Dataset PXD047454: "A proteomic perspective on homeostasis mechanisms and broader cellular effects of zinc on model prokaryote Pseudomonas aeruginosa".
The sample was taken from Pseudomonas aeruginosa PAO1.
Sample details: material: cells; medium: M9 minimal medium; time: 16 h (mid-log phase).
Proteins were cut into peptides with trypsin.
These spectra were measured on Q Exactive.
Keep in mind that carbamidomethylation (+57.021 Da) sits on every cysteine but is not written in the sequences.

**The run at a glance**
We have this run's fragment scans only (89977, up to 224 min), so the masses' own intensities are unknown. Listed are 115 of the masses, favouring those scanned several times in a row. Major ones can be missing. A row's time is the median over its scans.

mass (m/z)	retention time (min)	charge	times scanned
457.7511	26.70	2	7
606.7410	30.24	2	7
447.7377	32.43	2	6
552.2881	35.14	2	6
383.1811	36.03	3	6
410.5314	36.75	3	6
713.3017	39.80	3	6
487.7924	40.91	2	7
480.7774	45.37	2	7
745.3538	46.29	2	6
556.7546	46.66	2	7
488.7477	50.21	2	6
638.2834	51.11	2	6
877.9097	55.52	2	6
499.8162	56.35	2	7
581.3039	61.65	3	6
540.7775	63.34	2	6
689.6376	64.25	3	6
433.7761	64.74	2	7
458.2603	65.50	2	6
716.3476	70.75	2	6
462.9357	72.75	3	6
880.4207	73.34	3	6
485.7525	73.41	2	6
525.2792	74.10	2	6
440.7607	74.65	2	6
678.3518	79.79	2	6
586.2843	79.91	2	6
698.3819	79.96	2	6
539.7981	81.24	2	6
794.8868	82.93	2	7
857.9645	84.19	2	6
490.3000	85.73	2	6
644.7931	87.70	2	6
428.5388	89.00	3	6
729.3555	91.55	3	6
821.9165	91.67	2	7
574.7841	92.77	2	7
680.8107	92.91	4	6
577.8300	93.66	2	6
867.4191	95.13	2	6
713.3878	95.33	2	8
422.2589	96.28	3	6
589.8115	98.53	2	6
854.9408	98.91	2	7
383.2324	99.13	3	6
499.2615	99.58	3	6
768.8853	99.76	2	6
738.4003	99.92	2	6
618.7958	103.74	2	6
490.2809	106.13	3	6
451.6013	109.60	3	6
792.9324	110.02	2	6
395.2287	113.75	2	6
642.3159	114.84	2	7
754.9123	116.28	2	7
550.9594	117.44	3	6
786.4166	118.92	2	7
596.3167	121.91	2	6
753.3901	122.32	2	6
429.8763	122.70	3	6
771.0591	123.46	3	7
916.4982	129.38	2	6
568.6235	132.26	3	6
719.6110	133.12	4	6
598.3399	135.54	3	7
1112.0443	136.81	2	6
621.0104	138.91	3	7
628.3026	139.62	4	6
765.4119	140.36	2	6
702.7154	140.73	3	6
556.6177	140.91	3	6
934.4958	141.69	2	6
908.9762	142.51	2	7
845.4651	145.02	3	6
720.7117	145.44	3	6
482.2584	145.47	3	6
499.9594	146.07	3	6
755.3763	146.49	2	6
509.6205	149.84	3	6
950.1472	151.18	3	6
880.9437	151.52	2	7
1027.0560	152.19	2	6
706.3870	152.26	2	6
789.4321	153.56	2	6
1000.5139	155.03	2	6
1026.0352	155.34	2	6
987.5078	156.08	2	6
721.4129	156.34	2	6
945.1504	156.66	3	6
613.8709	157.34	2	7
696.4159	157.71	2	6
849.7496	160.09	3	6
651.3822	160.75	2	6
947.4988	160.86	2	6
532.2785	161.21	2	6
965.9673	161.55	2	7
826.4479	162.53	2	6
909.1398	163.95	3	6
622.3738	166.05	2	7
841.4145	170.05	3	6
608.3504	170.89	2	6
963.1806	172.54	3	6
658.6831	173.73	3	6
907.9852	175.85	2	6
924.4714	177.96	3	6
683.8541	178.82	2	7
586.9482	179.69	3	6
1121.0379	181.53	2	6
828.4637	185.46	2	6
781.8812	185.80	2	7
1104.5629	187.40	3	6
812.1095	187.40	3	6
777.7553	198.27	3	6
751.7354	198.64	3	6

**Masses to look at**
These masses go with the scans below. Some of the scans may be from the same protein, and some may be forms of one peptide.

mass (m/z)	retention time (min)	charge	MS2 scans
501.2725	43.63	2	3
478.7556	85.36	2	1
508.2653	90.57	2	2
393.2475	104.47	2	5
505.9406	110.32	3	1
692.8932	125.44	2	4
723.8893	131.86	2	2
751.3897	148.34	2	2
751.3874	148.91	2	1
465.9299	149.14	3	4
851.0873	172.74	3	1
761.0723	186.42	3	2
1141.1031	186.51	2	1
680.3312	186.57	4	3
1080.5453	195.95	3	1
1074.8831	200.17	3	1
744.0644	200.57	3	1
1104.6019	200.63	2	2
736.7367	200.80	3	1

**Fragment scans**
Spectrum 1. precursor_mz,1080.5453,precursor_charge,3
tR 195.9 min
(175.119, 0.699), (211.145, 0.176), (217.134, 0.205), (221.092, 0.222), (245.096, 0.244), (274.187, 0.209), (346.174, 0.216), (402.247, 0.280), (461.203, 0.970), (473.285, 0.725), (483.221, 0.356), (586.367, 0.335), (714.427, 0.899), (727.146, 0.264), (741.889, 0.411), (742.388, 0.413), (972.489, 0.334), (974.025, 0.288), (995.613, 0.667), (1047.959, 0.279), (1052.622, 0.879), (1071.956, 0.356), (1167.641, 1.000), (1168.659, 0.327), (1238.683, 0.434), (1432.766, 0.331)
Labelled peaks: {"y1 +R": 175.119, "y3 +NI": 402.247, "y4 +A": 473.285, "y5 +L": 586.367, "y6 +Q": 714.427, "y9 +PAI": 995.613, "y10 +G": 1052.622, "y11 +D": 1167.641, "y12 +A": 1238.683, "y14++ +PM(ox)": 741.889, "LP internal": 211.145, "PM(ox) internal": 245.096, "PFT internal": 346.174, "PFTD internal": 461.203, "PAAGAD internal": 483.221, "y14++ iso1": 742.388}
Suggested sequence: GLPAAGADVIELGMPFTDPM(ox)ADGPAIQLANIR isolated at M+2
How sure: 0.85

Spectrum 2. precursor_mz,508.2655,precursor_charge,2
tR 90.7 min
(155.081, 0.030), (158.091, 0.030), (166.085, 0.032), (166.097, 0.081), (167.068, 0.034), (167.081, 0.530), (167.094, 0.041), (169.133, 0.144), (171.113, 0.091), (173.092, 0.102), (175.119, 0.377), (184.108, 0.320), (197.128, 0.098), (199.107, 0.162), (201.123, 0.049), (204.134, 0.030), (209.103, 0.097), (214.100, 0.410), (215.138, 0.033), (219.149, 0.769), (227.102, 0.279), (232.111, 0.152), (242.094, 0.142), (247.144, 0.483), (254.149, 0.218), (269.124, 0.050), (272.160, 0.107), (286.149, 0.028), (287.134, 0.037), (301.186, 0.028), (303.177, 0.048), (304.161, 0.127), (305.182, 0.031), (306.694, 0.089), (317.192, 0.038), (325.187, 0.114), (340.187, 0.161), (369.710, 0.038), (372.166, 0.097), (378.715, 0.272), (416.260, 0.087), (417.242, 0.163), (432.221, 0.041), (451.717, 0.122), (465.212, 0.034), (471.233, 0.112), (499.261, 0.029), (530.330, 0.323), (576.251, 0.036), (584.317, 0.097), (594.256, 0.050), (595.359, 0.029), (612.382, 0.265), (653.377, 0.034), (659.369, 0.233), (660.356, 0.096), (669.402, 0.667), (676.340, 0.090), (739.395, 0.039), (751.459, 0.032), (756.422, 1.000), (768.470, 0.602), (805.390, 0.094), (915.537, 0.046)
Labelled peaks: {"y1 +R": 175.119, "y3 +AA": 317.192, "y4 +D": 432.221, "y6 +MI": 676.340, "y7 +E": 805.390, "y8++ +P": 451.717, "b3 +LPE": 340.187, "b4 +M": 471.233, "b5 +I": 584.317, "y1-NH3": 158.091, "precursor-H2O++": 499.261}
Suggested sequence: LPEMIDAAR
How sure: 0.90
Could also be: QMPELIER [0.05]
Likely also present: VFVGPVIQR (2+), giving b2 247.144, y2 303.177, y3 416.260, y5 612.382, y6 669.402, y7 768.470, y8 915.537

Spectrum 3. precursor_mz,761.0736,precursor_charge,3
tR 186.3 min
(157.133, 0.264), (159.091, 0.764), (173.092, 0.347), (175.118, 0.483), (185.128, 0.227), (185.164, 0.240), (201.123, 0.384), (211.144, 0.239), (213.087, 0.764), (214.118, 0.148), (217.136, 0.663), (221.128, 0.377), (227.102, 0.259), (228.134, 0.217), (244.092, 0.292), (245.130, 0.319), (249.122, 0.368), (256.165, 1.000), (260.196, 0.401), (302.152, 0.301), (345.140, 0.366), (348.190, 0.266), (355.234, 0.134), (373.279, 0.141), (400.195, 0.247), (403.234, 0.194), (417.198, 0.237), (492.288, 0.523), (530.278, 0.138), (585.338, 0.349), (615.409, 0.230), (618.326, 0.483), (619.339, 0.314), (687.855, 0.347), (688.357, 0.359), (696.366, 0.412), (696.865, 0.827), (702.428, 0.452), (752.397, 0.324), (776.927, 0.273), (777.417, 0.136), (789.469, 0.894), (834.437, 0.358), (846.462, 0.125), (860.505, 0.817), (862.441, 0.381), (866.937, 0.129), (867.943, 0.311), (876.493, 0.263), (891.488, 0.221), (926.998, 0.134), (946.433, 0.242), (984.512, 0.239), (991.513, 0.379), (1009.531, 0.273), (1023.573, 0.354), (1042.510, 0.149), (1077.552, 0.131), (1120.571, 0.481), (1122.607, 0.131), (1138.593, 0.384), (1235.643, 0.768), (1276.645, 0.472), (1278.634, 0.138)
Labelled peaks: {"y2 +LK": 260.196, "y3 +I": 373.279, "y5 +LE": 615.409, "y7 +SS": 789.469, "y8 +A": 860.505, "y9 +Y": 1023.573, "y10 +D": 1138.593, "y11 +P": 1235.643, "y11++": 618.326, "b3 +AAL": 256.165, "b4 +V": 355.234, "b7 +TFV": 702.428, "y10-H2O": 1120.571, "b6-H2O": 585.338, "AGD internal": 244.092, "TAGD internal": 345.140, "VTF internal": 348.190, "SSLE internal": 417.198}
Suggested sequence: AALVTFVTAGDPDYASSLEILK
How sure: 0.99

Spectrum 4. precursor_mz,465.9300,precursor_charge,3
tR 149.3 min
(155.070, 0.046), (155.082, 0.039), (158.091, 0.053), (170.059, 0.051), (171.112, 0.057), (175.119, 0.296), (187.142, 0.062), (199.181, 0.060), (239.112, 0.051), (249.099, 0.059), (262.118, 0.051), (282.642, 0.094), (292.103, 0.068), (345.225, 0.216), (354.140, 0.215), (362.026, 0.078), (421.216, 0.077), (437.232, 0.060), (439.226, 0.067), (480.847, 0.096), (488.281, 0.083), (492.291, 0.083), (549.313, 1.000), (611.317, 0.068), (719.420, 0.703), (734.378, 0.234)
Labelled peaks: {"y1 +R": 175.119, "y3 +GI": 345.225, "y4 +F": 492.291, "y5 +G": 549.313, "y7 +GI": 719.420, "b2 +HT": 239.112, "b3 +D": 354.140, "b5++ +LP": 282.642, "b7 +IG": 734.378, "y1-NH3": 158.091, "IG internal": 171.112, "GFG internal": 262.118}
Suggested sequence: HTDLPIGIGFGIR
How sure: 0.99

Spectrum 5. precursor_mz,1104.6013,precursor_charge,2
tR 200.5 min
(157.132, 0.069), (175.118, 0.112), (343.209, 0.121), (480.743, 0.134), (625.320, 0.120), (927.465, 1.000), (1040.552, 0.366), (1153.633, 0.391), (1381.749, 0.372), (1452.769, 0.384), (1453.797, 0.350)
Labelled peaks: {"y1 +R": 175.118, "y3 +AP": 343.209, "y8": 927.465, "y9 +L": 1040.552, "y10 +L": 1153.633, "y12 +DI": 1381.749, "y13 +A": 1452.769, "b6-H2O": 625.320}
Suggested sequence: LLDEATLADILLPENMIAPR
How sure: 0.90

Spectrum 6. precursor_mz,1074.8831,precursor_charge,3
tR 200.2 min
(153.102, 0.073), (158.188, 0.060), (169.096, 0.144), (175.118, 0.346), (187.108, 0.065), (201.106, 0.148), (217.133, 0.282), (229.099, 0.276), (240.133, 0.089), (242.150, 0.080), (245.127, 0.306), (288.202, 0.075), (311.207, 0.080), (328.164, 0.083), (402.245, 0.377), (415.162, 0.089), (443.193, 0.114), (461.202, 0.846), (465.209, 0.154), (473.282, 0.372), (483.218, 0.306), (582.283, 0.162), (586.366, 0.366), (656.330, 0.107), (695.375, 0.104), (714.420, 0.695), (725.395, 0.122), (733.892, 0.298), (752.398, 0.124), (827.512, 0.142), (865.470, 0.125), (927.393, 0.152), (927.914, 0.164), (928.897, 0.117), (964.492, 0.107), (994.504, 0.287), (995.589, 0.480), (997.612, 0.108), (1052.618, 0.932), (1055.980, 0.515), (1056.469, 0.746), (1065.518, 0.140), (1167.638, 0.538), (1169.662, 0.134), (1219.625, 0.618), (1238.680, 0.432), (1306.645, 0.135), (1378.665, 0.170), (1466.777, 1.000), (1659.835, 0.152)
Labelled peaks: {"y1 +R": 175.118, "y2 +I": 288.202, "y3 +N": 402.245, "y4 +A": 473.282, "y5 +L": 586.366, "y6 +Q": 714.420, "y7 +I": 827.512, "y9 +PA": 995.589, "y10 +G": 1052.618, "y11 +D": 1167.638, "y12 +A": 1238.680, "y14 +PM": 1466.777, "y14++": 733.892, "b9": 752.398, "b10 +I": 865.470, "b11 +E": 994.504, "b2-H2O": 153.102, "PA internal": 169.096, "MP-CO internal": 201.106, "PF-CO internal": 217.133, "MP internal": 229.099, "PAA internal": 240.133, "IQ internal": 242.150, "PF internal": 245.127, "DPMA internal": 415.162, "PFTD internal": 461.202, "PAAGAD internal": 483.218}
Suggested sequence: GLPAAGADVIELGMPFTDPMADGPAIQLANIR isolated at M+1
How sure: 0.90

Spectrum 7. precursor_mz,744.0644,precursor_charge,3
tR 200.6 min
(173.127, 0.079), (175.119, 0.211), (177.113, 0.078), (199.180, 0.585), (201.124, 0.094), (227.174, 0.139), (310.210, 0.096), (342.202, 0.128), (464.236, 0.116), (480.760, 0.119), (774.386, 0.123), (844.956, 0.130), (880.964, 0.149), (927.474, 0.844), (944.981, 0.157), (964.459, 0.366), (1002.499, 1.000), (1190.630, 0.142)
Labelled peaks: {"y1 +R": 175.119, "y8": 927.474, "y8++": 464.236, "y15++": 844.956, "y17++ +EA": 944.981, "y18++ +D": 1002.499, "b2 +LL": 227.174, "b3 +D": 342.202, "b9": 964.459, "b11 +IL": 1190.630, "a2": 199.180}
Suggested sequence: LLDEATLADILLPENMIAPR and a sodium ion in place of a proton (+21.982 Da), position not fixed by the fragments
How sure: 0.40

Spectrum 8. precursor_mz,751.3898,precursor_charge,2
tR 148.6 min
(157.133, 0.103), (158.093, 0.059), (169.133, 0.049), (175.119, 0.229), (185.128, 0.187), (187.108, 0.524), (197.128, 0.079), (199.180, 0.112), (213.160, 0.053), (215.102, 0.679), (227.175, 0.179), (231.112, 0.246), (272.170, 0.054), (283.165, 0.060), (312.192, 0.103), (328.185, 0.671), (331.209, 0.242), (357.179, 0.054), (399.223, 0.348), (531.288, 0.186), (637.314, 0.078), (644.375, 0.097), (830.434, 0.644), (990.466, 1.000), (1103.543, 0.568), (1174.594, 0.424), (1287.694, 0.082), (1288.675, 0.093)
Labelled peaks: {"y1 +R": 175.119, "y3 +GV": 331.209, "y5 +AE": 531.288, "y6 +L": 644.375, "y8 +GE": 830.434, "y9 +C": 990.466, "y10 +L": 1103.543, "y11 +A": 1174.594, "b2 +DV": 215.102, "b3 +L": 328.185, "b4 +A": 399.223, "y1-NH3": 158.093, "a2": 187.108, "LA-CO internal": 157.133, "LA internal": 185.128, "VL internal": 213.160, "AEGV internal": 357.179}
Suggested sequence: DVLALCGELAEGVR
How sure: 0.99

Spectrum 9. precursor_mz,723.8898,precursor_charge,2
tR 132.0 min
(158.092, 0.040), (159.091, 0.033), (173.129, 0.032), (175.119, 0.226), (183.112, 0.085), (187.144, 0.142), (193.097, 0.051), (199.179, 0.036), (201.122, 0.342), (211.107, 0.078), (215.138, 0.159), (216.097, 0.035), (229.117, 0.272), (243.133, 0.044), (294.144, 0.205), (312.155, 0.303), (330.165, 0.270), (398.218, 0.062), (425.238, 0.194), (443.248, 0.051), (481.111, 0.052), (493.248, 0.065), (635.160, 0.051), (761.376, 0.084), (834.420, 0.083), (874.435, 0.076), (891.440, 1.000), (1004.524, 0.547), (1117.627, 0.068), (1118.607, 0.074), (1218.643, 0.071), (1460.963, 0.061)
Labelled peaks: {"y1 +R": 175.119, "y4 +NGF": 493.248, "y7 +QNV": 834.420, "y8 +G": 891.440, "y9 +L": 1004.524, "b2 +EV": 229.117, "b3 +T": 330.165, "b4 +L": 443.248, "y1-NH3": 158.092, "b2-H2O": 211.107, "b3-H2O": 312.155, "b4-H2O": 425.238, "a2": 201.122, "TL-CO internal": 187.144, "TL internal": 215.138}
Suggested sequence: EVTLLGQNVNGFR
How sure: 0.99

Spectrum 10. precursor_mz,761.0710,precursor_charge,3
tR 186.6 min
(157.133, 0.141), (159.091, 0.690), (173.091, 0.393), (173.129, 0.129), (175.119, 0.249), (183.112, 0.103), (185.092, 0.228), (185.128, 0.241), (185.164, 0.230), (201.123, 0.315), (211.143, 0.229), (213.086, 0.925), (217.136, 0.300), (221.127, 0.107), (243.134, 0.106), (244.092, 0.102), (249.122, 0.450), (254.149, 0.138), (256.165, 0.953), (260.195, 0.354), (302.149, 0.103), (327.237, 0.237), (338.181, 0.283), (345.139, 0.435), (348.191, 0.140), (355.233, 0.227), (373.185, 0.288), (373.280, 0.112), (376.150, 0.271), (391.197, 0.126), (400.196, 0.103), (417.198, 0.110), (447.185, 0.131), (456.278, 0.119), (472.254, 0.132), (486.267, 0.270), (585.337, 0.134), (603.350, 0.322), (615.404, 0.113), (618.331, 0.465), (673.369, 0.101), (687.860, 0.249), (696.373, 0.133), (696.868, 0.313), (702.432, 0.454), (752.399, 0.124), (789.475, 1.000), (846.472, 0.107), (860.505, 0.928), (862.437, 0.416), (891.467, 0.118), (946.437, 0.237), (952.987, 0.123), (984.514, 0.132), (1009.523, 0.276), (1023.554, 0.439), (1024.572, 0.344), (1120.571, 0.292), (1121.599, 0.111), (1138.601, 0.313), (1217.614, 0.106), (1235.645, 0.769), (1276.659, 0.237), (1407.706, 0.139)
Same precursor as scan 3 and at about the same time. Shared peaks include scan 3's y3, y5, y7, y8, y9, y10, y11 and y11++.
Labelled peaks: {"y2 +LK": 260.195, "y3 +I": 373.280, "y5 +LE": 615.404, "y7 +SS": 789.475, "y8 +A": 860.505, "y9 +Y": 1023.554, "y10 +D": 1138.601, "y11 +P": 1235.645, "y11++": 618.331, "y13 +GD": 1407.706, "b3 +AAL": 256.165, "b4 +V": 355.233, "b5 +T": 456.278, "b6 +F": 603.350, "b7 +V": 702.432, "y10-H2O": 1120.571, "b6-H2O": 585.337, "a4": 327.237, "AGD internal": 244.092, "TAGD internal": 345.139, "VTF internal": 348.191, "PDY internal": 376.150, "SSLE internal": 417.198, "PDYA internal": 447.185}
Suggested sequence: AALVTFVTAGDPDYASSLEILK
How sure: 0.99

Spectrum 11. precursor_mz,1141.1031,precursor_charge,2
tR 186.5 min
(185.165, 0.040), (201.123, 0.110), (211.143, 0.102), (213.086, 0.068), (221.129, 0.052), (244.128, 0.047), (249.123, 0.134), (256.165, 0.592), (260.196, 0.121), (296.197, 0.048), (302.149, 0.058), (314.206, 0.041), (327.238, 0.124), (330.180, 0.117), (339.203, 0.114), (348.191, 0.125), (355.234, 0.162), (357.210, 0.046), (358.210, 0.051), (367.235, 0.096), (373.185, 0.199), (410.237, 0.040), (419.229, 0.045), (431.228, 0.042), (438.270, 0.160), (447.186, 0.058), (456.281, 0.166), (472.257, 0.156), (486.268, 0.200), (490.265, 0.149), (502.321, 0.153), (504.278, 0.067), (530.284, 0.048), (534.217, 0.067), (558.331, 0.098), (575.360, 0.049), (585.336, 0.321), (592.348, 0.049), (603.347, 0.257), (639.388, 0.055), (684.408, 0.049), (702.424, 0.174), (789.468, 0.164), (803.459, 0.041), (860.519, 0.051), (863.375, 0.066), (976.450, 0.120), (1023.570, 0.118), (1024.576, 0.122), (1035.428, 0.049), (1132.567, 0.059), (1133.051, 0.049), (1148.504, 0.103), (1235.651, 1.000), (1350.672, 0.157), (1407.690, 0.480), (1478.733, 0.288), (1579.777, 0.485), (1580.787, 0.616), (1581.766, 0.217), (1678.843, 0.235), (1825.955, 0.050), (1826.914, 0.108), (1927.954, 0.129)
Same neutral mass as scan 10, in a different charge state and at about the same time. Recurring here: that scan's b6, b7, y2, y7, y8, y9, y11 and y13.
Labelled peaks: {"y2 +LK": 260.196, "y4 +EI": 502.321, "y7 +SSL": 789.468, "y8 +A": 860.519, "y9 +Y": 1023.570, "y11 +PD": 1235.651, "y12 +D": 1350.672, "y13 +G": 1407.690, "y14 +A": 1478.733, "y16 +VT": 1678.843, "b3 +AAL": 256.165, "b4 +V": 355.234, "b5 +T": 456.281, "b6 +F": 603.347, "b7 +V": 702.424, "b8 +T": 803.459, "b16": 1579.777, "b5-H2O": 438.270, "b6-H2O": 585.336, "b7-H2O": 684.408, "a4": 327.238, "precursor-NH3++": 1132.567, "VT internal": 201.123, "DP internal": 213.086, "TF-CO internal": 221.129, "TF internal": 249.123, "LVT-H2O internal": 296.197, "LVT internal": 314.206, "VTF-H2O internal": 330.180, "VTF internal": 348.191, "FVTA internal": 419.229, "PDYA internal": 447.186, "PDYAS internal": 534.217, "y9 iso1": 1024.576, "b16 iso1": 1580.787}
Suggested sequence: AALVTFVTAGDPDYASSLEILK
How sure: 0.99

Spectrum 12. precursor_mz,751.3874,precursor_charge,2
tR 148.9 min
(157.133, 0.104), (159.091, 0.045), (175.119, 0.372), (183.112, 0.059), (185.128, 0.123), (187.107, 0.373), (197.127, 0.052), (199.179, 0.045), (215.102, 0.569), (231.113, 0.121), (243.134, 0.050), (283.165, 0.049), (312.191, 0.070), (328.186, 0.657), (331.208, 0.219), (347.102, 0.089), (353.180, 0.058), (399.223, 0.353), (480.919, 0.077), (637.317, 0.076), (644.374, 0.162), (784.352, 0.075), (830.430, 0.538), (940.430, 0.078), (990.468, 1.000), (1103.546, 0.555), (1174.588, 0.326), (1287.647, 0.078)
Same precursor as scan 8 and at about the same time. Shared peaks include that scan's b4, y1, y3, y6, y8, y9, y10 and y11.
Labelled peaks: {"y1 +R": 175.119, "y3 +GV": 331.208, "y6 +LAE": 644.374, "y8 +GE": 830.430, "y9 +C": 990.468, "y10 +L": 1103.546, "y11 +A": 1174.588, "b2 +DV": 215.102, "b3 +L": 328.186, "b4 +A": 399.223, "a2": 187.107, "LA-CO internal": 157.133, "LA internal": 185.128, "EL internal": 243.134, "CGE internal": 347.102}
Suggested sequence: DVLALCGELAEGVR
How sure: 0.99

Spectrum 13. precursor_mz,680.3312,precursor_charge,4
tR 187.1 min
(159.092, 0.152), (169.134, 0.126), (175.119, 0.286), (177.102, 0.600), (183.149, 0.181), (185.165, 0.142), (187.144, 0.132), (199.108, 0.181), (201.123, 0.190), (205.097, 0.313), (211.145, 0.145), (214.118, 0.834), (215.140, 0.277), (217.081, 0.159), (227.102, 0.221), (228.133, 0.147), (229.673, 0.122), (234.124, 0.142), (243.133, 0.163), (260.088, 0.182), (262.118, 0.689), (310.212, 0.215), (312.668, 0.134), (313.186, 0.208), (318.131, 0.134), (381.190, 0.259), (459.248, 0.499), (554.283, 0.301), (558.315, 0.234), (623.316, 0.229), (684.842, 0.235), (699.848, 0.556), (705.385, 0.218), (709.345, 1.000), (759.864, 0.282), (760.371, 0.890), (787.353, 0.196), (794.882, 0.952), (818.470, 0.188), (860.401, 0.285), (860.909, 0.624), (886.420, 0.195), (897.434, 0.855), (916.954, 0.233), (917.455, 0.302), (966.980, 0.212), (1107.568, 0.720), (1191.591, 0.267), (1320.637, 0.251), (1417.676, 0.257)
Labelled peaks: {"y1 +R": 175.119, "y5": 623.316, "y6 +H": 760.371, "y7 +H": 897.434, "y9 +PI": 1107.568, "y9++": 554.283, "y11++ +FN": 684.842, "y13++ +GY": 794.882, "y14++ +M": 860.401, "y15++ +L": 916.954, "b3 +SGD": 260.088, "b8": 787.353, "b9 +V": 886.420, "PLV internal": 310.212, "SET internal": 318.131, "y15++ iso1": 917.455}
Suggested sequence: SGDSETPLVLMGYFNPIHHYGVER
How sure: 0.90

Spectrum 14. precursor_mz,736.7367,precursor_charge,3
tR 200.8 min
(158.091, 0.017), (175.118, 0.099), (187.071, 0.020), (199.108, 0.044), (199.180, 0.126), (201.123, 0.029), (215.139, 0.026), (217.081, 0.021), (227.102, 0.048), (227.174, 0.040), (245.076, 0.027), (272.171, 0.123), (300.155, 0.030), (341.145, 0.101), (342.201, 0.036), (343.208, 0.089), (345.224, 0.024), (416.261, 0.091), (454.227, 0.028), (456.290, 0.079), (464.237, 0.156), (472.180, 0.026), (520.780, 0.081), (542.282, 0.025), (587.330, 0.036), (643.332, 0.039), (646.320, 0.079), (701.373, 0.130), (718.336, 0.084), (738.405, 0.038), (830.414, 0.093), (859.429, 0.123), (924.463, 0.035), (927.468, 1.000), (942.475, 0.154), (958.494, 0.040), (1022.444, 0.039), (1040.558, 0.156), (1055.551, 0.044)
Same neutral mass as scan 5, at another charge and at about the same time. The peaks in common include scan 5's y1, y3, y8 and y9.
Labelled peaks: {"y1 +R": 175.118, "y2 +P": 272.171, "y3 +A": 343.208, "y4 +I": 456.290, "y5 +M": 587.330, "y6 +N": 701.373, "y7 +E": 830.414, "y8 +P": 927.468, "y8++": 464.237, "y9 +L": 1040.558, "y9++": 520.780, "b2 +LL": 227.174, "b3 +D": 342.201, "b5 +EA": 542.282, "b6 +T": 643.332, "b9 +LAD": 942.475, "b10 +I": 1055.551, "y1-NH3": 158.091, "b7-H2O": 738.405, "b9-H2O": 924.463, "a2": 199.180, "AD internal": 187.071, "PE-CO internal": 199.108, "TL internal": 215.139, "DE-CO internal": 217.081, "PE internal": 227.102, "DE internal": 245.076, "LAD internal": 300.155, "PEN internal": 341.145, "LPEN internal": 454.227}
Suggested sequence: LLDEATLADILLPENMIAPR
How sure: 0.99

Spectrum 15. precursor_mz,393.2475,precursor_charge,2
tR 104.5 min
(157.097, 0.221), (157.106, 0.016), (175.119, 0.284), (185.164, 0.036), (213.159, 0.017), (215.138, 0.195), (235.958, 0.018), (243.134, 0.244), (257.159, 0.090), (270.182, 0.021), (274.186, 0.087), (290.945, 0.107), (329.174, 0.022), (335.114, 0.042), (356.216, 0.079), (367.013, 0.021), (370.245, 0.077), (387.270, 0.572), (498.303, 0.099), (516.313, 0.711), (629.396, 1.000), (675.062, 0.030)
Labelled peaks: {"y1 +R": 175.119, "y2 +V": 274.186, "y3 +L": 387.270, "y4 +E": 516.313, "y5 +L": 629.396, "b2 +GV": 157.097, "b3 +L": 270.182, "y1-H2O": 157.106, "y2-NH3": 257.159, "y3-NH3": 370.245, "y4-H2O": 498.303, "VL-CO internal": 185.164, "VL internal": 213.159, "LE-CO internal": 215.138, "LE internal": 243.134, "LEL internal": 356.216}
Suggested sequence: GVLELVR
How sure: 0.99

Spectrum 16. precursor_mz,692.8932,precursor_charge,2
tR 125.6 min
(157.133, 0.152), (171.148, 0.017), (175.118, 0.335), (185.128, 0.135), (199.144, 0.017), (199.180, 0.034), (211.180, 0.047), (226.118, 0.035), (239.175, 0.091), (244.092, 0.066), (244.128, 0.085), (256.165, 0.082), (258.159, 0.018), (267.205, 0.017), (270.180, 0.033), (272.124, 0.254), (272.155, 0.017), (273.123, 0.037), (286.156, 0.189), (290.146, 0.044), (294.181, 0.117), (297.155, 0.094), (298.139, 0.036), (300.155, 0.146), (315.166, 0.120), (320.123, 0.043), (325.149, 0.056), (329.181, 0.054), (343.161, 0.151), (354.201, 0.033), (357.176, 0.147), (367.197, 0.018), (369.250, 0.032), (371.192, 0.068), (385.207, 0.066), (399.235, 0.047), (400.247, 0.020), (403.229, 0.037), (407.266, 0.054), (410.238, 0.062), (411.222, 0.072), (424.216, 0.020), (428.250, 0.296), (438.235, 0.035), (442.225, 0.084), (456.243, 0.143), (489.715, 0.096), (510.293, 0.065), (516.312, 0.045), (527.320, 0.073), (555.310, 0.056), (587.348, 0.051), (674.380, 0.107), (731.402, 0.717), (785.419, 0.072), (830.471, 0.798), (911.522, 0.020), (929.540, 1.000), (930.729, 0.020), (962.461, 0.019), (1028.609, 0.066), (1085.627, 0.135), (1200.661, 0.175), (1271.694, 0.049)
Labelled peaks: {"y1 +R": 175.118, "y2 +D": 290.146, "y3 +I": 403.229, "y4 +L": 516.312, "y5 +A": 587.348, "y6 +S": 674.380, "y7 +G": 731.402, "y8 +V": 830.471, "y9 +V": 929.540, "y10 +V": 1028.609, "y11 +G": 1085.627, "y12 +D": 1200.661, "y13 +A": 1271.694, "b2 +LA": 185.128, "b3 +D": 300.155, "b4 +G": 357.176, "b5 +V": 456.243, "b6 +V": 555.310, "y9-H2O": 911.522, "b5-H2O": 438.235, "a2": 157.133, "a4": 329.181, "a5": 428.250, "a6": 527.320, "VV-CO internal": 171.148, "VV internal": 199.144, "VGS-H2O internal": 226.118, "ADG internal": 244.092, "VGS internal": 244.128, "GVV internal": 256.165, "DGV internal": 272.124, "VGSA internal": 315.166, "ADGV internal": 343.161, "DGVV internal": 371.192}
Suggested sequence: LADGVVVGSALIDR
How sure: 0.99

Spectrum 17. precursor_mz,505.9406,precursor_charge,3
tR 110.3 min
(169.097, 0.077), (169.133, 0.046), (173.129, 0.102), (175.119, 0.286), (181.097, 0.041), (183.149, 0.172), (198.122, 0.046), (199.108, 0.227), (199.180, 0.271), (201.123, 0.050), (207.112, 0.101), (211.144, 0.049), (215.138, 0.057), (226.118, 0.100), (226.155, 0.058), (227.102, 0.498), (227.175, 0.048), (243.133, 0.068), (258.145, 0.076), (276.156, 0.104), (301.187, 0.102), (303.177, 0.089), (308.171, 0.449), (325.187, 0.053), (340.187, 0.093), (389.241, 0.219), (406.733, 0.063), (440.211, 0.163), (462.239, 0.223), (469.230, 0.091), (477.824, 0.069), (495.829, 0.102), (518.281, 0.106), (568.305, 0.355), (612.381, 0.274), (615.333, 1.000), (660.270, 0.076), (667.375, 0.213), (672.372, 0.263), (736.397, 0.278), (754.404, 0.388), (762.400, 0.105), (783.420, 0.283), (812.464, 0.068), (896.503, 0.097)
Labelled peaks: {"y2 +EK": 276.156, "y3 +I": 389.241, "y4 +E": 518.281, "y5 +P": 615.333, "y5++": 308.171, "y6 +F": 762.400, "b2 +KP": 226.155, "b5 +QVD": 568.305, "b6 +V": 667.375, "b7 +S": 754.404, "y2-H2O": 258.145, "b3-NH3++": 169.097, "b6-H2O++": 325.187, "b7-H2O": 736.397, "PQ-CO internal": 198.122, "PE-CO internal": 199.108, "EI-CO internal": 215.138, "PQ internal": 226.118, "PE internal": 227.102, "EI internal": 243.133, "PEI internal": 340.187, "PQVD internal": 440.211, "PEIE internal": 469.230}
Suggested sequence: KPQVDVSFPEIEK
How sure: 0.99

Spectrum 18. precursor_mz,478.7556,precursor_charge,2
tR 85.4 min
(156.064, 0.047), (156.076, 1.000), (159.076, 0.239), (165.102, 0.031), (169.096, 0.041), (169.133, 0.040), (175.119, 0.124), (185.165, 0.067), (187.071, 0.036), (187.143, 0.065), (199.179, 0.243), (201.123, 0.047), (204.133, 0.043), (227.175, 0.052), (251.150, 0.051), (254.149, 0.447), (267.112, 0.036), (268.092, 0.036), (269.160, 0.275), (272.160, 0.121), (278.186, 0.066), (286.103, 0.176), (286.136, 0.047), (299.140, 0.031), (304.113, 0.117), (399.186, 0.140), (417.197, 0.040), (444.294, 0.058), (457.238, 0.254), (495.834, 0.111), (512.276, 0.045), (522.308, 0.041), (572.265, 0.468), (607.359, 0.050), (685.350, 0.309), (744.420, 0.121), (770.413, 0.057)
Labelled peaks: {"y1 +H": 156.076, "y2 +L": 269.160, "y4 +ST": 457.238, "y5 +D": 572.265, "y6 +I": 685.350, "b2 +GT": 159.076, "b3 +L": 272.160, "y2-H2O": 251.150, "b3-H2O": 254.149, "LI-CO internal": 199.179, "LI internal": 227.175, "DST-H2O internal": 286.103, "DST internal": 304.113, "IDST internal": 417.197}
Suggested sequence: GTLIDSTLH
How sure: 0.99

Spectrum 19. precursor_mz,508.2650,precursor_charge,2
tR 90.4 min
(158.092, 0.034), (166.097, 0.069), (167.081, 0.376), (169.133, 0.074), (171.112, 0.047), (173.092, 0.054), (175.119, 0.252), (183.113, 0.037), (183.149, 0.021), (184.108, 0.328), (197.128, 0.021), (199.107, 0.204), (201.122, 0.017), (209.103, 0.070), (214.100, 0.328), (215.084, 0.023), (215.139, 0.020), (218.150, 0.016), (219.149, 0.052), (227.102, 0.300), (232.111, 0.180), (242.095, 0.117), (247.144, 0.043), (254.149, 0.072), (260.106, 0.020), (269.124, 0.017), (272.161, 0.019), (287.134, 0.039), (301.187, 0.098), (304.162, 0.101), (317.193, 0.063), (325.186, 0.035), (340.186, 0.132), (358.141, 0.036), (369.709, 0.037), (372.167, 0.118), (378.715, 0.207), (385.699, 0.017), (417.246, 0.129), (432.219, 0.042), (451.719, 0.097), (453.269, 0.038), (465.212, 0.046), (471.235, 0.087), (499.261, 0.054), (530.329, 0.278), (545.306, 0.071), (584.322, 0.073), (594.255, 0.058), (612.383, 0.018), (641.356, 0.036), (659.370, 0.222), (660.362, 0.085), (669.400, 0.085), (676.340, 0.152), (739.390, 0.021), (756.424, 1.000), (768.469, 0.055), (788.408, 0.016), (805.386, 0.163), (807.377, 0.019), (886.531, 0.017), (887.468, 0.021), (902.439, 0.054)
The same precursor as scan 2 and at about the same time. Recurring here: scan 2's b3, y1, y3, y4, y6, y7 and y8++.
Labelled peaks: {"y1 +R": 175.119, "y3 +AA": 317.193, "y4 +D": 432.219, "y5 +I": 545.306, "y6 +M": 676.340, "y7 +E": 805.386, "y8 +P": 902.439, "y8++": 451.719, "b3 +LPE": 340.186, "y1-NH3": 158.092, "a2": 183.149, "precursor-H2O++": 499.261}
Suggested sequence: LPEMIDAAR
How sure: 0.99
Likely also present: AHYVLMNVECSAK (3+), giving b2 209.103, y2 218.150, b3 372.167, y4 465.212, b4 471.235, b5 584.322, y5 594.255

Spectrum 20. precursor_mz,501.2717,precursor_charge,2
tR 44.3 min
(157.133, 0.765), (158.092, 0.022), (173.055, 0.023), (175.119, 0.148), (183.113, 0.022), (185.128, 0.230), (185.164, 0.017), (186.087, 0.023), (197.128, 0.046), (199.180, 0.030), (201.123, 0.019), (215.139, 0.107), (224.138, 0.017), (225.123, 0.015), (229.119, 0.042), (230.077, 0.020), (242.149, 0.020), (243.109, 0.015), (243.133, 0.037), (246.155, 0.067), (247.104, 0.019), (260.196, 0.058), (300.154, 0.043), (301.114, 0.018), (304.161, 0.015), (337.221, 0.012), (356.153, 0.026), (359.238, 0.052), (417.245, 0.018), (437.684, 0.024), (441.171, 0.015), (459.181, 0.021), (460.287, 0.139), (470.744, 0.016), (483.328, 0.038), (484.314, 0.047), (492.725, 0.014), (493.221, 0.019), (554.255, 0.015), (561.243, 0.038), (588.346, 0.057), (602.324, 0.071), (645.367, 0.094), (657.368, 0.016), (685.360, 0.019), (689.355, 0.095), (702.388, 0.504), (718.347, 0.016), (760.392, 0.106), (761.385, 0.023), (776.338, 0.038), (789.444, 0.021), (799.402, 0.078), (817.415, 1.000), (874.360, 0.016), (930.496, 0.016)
Labelled peaks: {"y1 +R": 175.119, "y2 +A": 246.155, "y3 +L": 359.238, "y4 +T": 460.287, "y5 +Q": 588.346, "y6 +G": 645.367, "y7 +G": 702.388, "y8 +D": 817.415, "y9 +L": 930.496, "b2 +AL": 185.128, "b3 +D": 300.154, "y1-NH3": 158.092, "y7-NH3": 685.360, "y8-H2O": 799.402, "a2": 157.133, "DG internal": 173.055, "GQ internal": 186.087, "TL-H2O internal": 197.128, "LD-CO internal": 201.123, "TL internal": 215.139, "LD internal": 229.119, "DGG internal": 230.077, "GGQ internal": 243.109}
Suggested sequence: ALDGGQTLAR
How sure: 0.99
Likely also present: ELASGQLER (2+), giving b2 243.133, y2 304.161, y3 417.245, y5 602.324, y6 689.355, y7 760.392

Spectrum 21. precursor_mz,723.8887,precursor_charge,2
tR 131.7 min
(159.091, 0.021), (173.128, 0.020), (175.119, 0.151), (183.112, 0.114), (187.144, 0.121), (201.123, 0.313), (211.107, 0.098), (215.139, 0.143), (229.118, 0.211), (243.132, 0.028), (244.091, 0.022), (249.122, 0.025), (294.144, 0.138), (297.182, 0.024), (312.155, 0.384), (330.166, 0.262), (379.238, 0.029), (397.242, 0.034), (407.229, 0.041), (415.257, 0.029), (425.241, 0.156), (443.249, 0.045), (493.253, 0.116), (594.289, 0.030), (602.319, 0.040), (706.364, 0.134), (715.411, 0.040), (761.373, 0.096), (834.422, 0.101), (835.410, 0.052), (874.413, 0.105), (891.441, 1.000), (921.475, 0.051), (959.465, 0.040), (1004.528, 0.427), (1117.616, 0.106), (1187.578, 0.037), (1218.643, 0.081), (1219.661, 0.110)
Same precursor as scan 9 and at about the same time. Shared peaks include scan 9's b2, b3, b4, y1, y4, y7, y8 and y9.
Labelled peaks: {"y1 +R": 175.119, "y4 +NGF": 493.253, "y6 +NV": 706.364, "y7 +Q": 834.422, "y8 +G": 891.441, "y9 +L": 1004.528, "y10 +L": 1117.616, "b2 +EV": 229.118, "b3 +T": 330.166, "b4 +L": 443.249, "y8-NH3": 874.413, "b2-H2O": 211.107, "b3-H2O": 312.155, "b4-H2O": 425.241, "a2": 201.123, "a4": 415.257, "TL-CO internal": 187.144, "TL internal": 215.139}
Suggested sequence: EVTLLGQNVNGFR
How sure: 0.99

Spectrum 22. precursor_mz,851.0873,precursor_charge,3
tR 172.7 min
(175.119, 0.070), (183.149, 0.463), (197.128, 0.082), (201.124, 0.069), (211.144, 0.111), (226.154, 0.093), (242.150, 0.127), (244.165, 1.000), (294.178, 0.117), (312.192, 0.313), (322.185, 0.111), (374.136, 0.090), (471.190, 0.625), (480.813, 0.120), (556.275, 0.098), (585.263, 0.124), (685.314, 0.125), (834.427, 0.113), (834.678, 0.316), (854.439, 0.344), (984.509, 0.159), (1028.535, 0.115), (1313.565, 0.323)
Labelled peaks: none made
Suggested sequence: unknown

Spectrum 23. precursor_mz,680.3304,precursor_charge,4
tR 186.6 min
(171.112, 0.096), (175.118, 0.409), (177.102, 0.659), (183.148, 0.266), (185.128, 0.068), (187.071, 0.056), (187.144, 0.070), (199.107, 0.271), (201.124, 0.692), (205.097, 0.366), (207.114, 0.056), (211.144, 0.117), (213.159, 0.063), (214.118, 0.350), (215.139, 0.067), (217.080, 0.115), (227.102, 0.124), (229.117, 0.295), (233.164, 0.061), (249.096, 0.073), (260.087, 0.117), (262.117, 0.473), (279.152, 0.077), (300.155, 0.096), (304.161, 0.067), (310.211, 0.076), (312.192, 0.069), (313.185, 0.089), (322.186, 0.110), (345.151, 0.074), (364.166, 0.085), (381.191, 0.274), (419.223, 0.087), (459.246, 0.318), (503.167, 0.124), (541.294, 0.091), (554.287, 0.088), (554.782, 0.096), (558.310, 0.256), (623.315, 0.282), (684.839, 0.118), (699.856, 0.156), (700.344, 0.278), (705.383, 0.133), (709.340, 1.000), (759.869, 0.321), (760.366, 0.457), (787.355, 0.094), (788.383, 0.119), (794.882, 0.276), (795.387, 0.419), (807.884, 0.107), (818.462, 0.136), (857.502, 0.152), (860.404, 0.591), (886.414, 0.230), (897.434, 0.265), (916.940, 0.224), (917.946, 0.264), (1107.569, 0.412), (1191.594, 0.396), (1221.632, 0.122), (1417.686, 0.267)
Same precursor as scan 13. The peaks in common include that scan's y6, y7, y9, y9++, y11++, y13++, y14++ and y15++.
Labelled peaks: {"y1 +R": 175.118, "y2 +E": 304.161, "y5 +YGV": 623.315, "y6 +H": 760.366, "y7 +H": 897.434, "y9 +PI": 1107.569, "y9++": 554.287, "y11++ +FN": 684.839, "y13++ +GY": 794.882, "y14++ +M": 860.404, "y15++ +L": 916.940, "b3 +SGD": 260.087, "b8": 787.355, "b9 +V": 886.414, "PLV internal": 310.211, "TPL internal": 312.192, "y13++ iso1": 795.387}
Suggested sequence: SGDSETPLVLMGYFNPIHHYGVER
How sure: 0.99

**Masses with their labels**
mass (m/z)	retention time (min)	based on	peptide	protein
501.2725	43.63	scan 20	ALDGGQTLAR	trpA
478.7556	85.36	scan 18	GTLIDSTLH	miaB
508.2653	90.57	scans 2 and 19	LPEMIDAAR	miaB
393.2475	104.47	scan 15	GVLELVR	aspA
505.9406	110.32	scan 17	KPQVDVSFPEIEK	miaB
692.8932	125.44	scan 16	LADGVVVGSALIDR	trpA
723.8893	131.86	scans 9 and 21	EVTLLGQNVNGFR	miaB
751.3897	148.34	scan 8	DVLALCGELAEGVR	trpA
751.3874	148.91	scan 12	DVLALCGELAEGVR	trpA
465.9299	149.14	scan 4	HTDLPIGIGFGIR	trpA
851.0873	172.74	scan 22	unassigned	-
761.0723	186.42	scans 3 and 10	AALVTFVTAGDPDYASSLEILK	trpA
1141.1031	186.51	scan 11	AALVTFVTAGDPDYASSLEILK	trpA
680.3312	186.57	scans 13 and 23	SGDSETPLVLMGYFNPIHHYGVER	trpA
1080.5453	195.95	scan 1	GLPAAGADVIELGMPFTDPM(ox)ADGPAIQLANIR isolated at M+2	trpA
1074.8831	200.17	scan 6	GLPAAGADVIELGMPFTDPMADGPAIQLANIR isolated at M+1	trpA
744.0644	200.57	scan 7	LLDEATLADILLPENMIAPR with a sodium ion in place of a proton (+21.982 Da); the site is not settled (only a guess)	aspA, if the peptide is right
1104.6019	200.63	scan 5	LLDEATLADILLPENMIAPR	aspA
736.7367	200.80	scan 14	LLDEATLADILLPENMIAPR	aspA

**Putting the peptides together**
- Scans 1, 3, 4, 6, 8, 10, 11, 12, 13, 16, 20 and 23: 7 peptides of Tryptophan synthase alpha chain (trpA, P07344). These scans cover residues 17-80, 90-113, 203-215, 226-239 and 252-265 of its 268 residues.
- Scans 2, 9, 17, 18, 19 and 21: 4 peptides of tRNA-2-methylthio-N(6)-dimethylallyladenosine synthase (miaB, Q51470). These scans cover residues 111-119, 123-135, 195-207 and 438-446 of its 446 residues.
- Scans 5, 14 and 15: 2 peptides of Aspartate ammonia-lyase (aspA, Q9HTD7). These scans cover residues 439-445 and 449-468 of its 474 residues. Scan 7 may belong here too.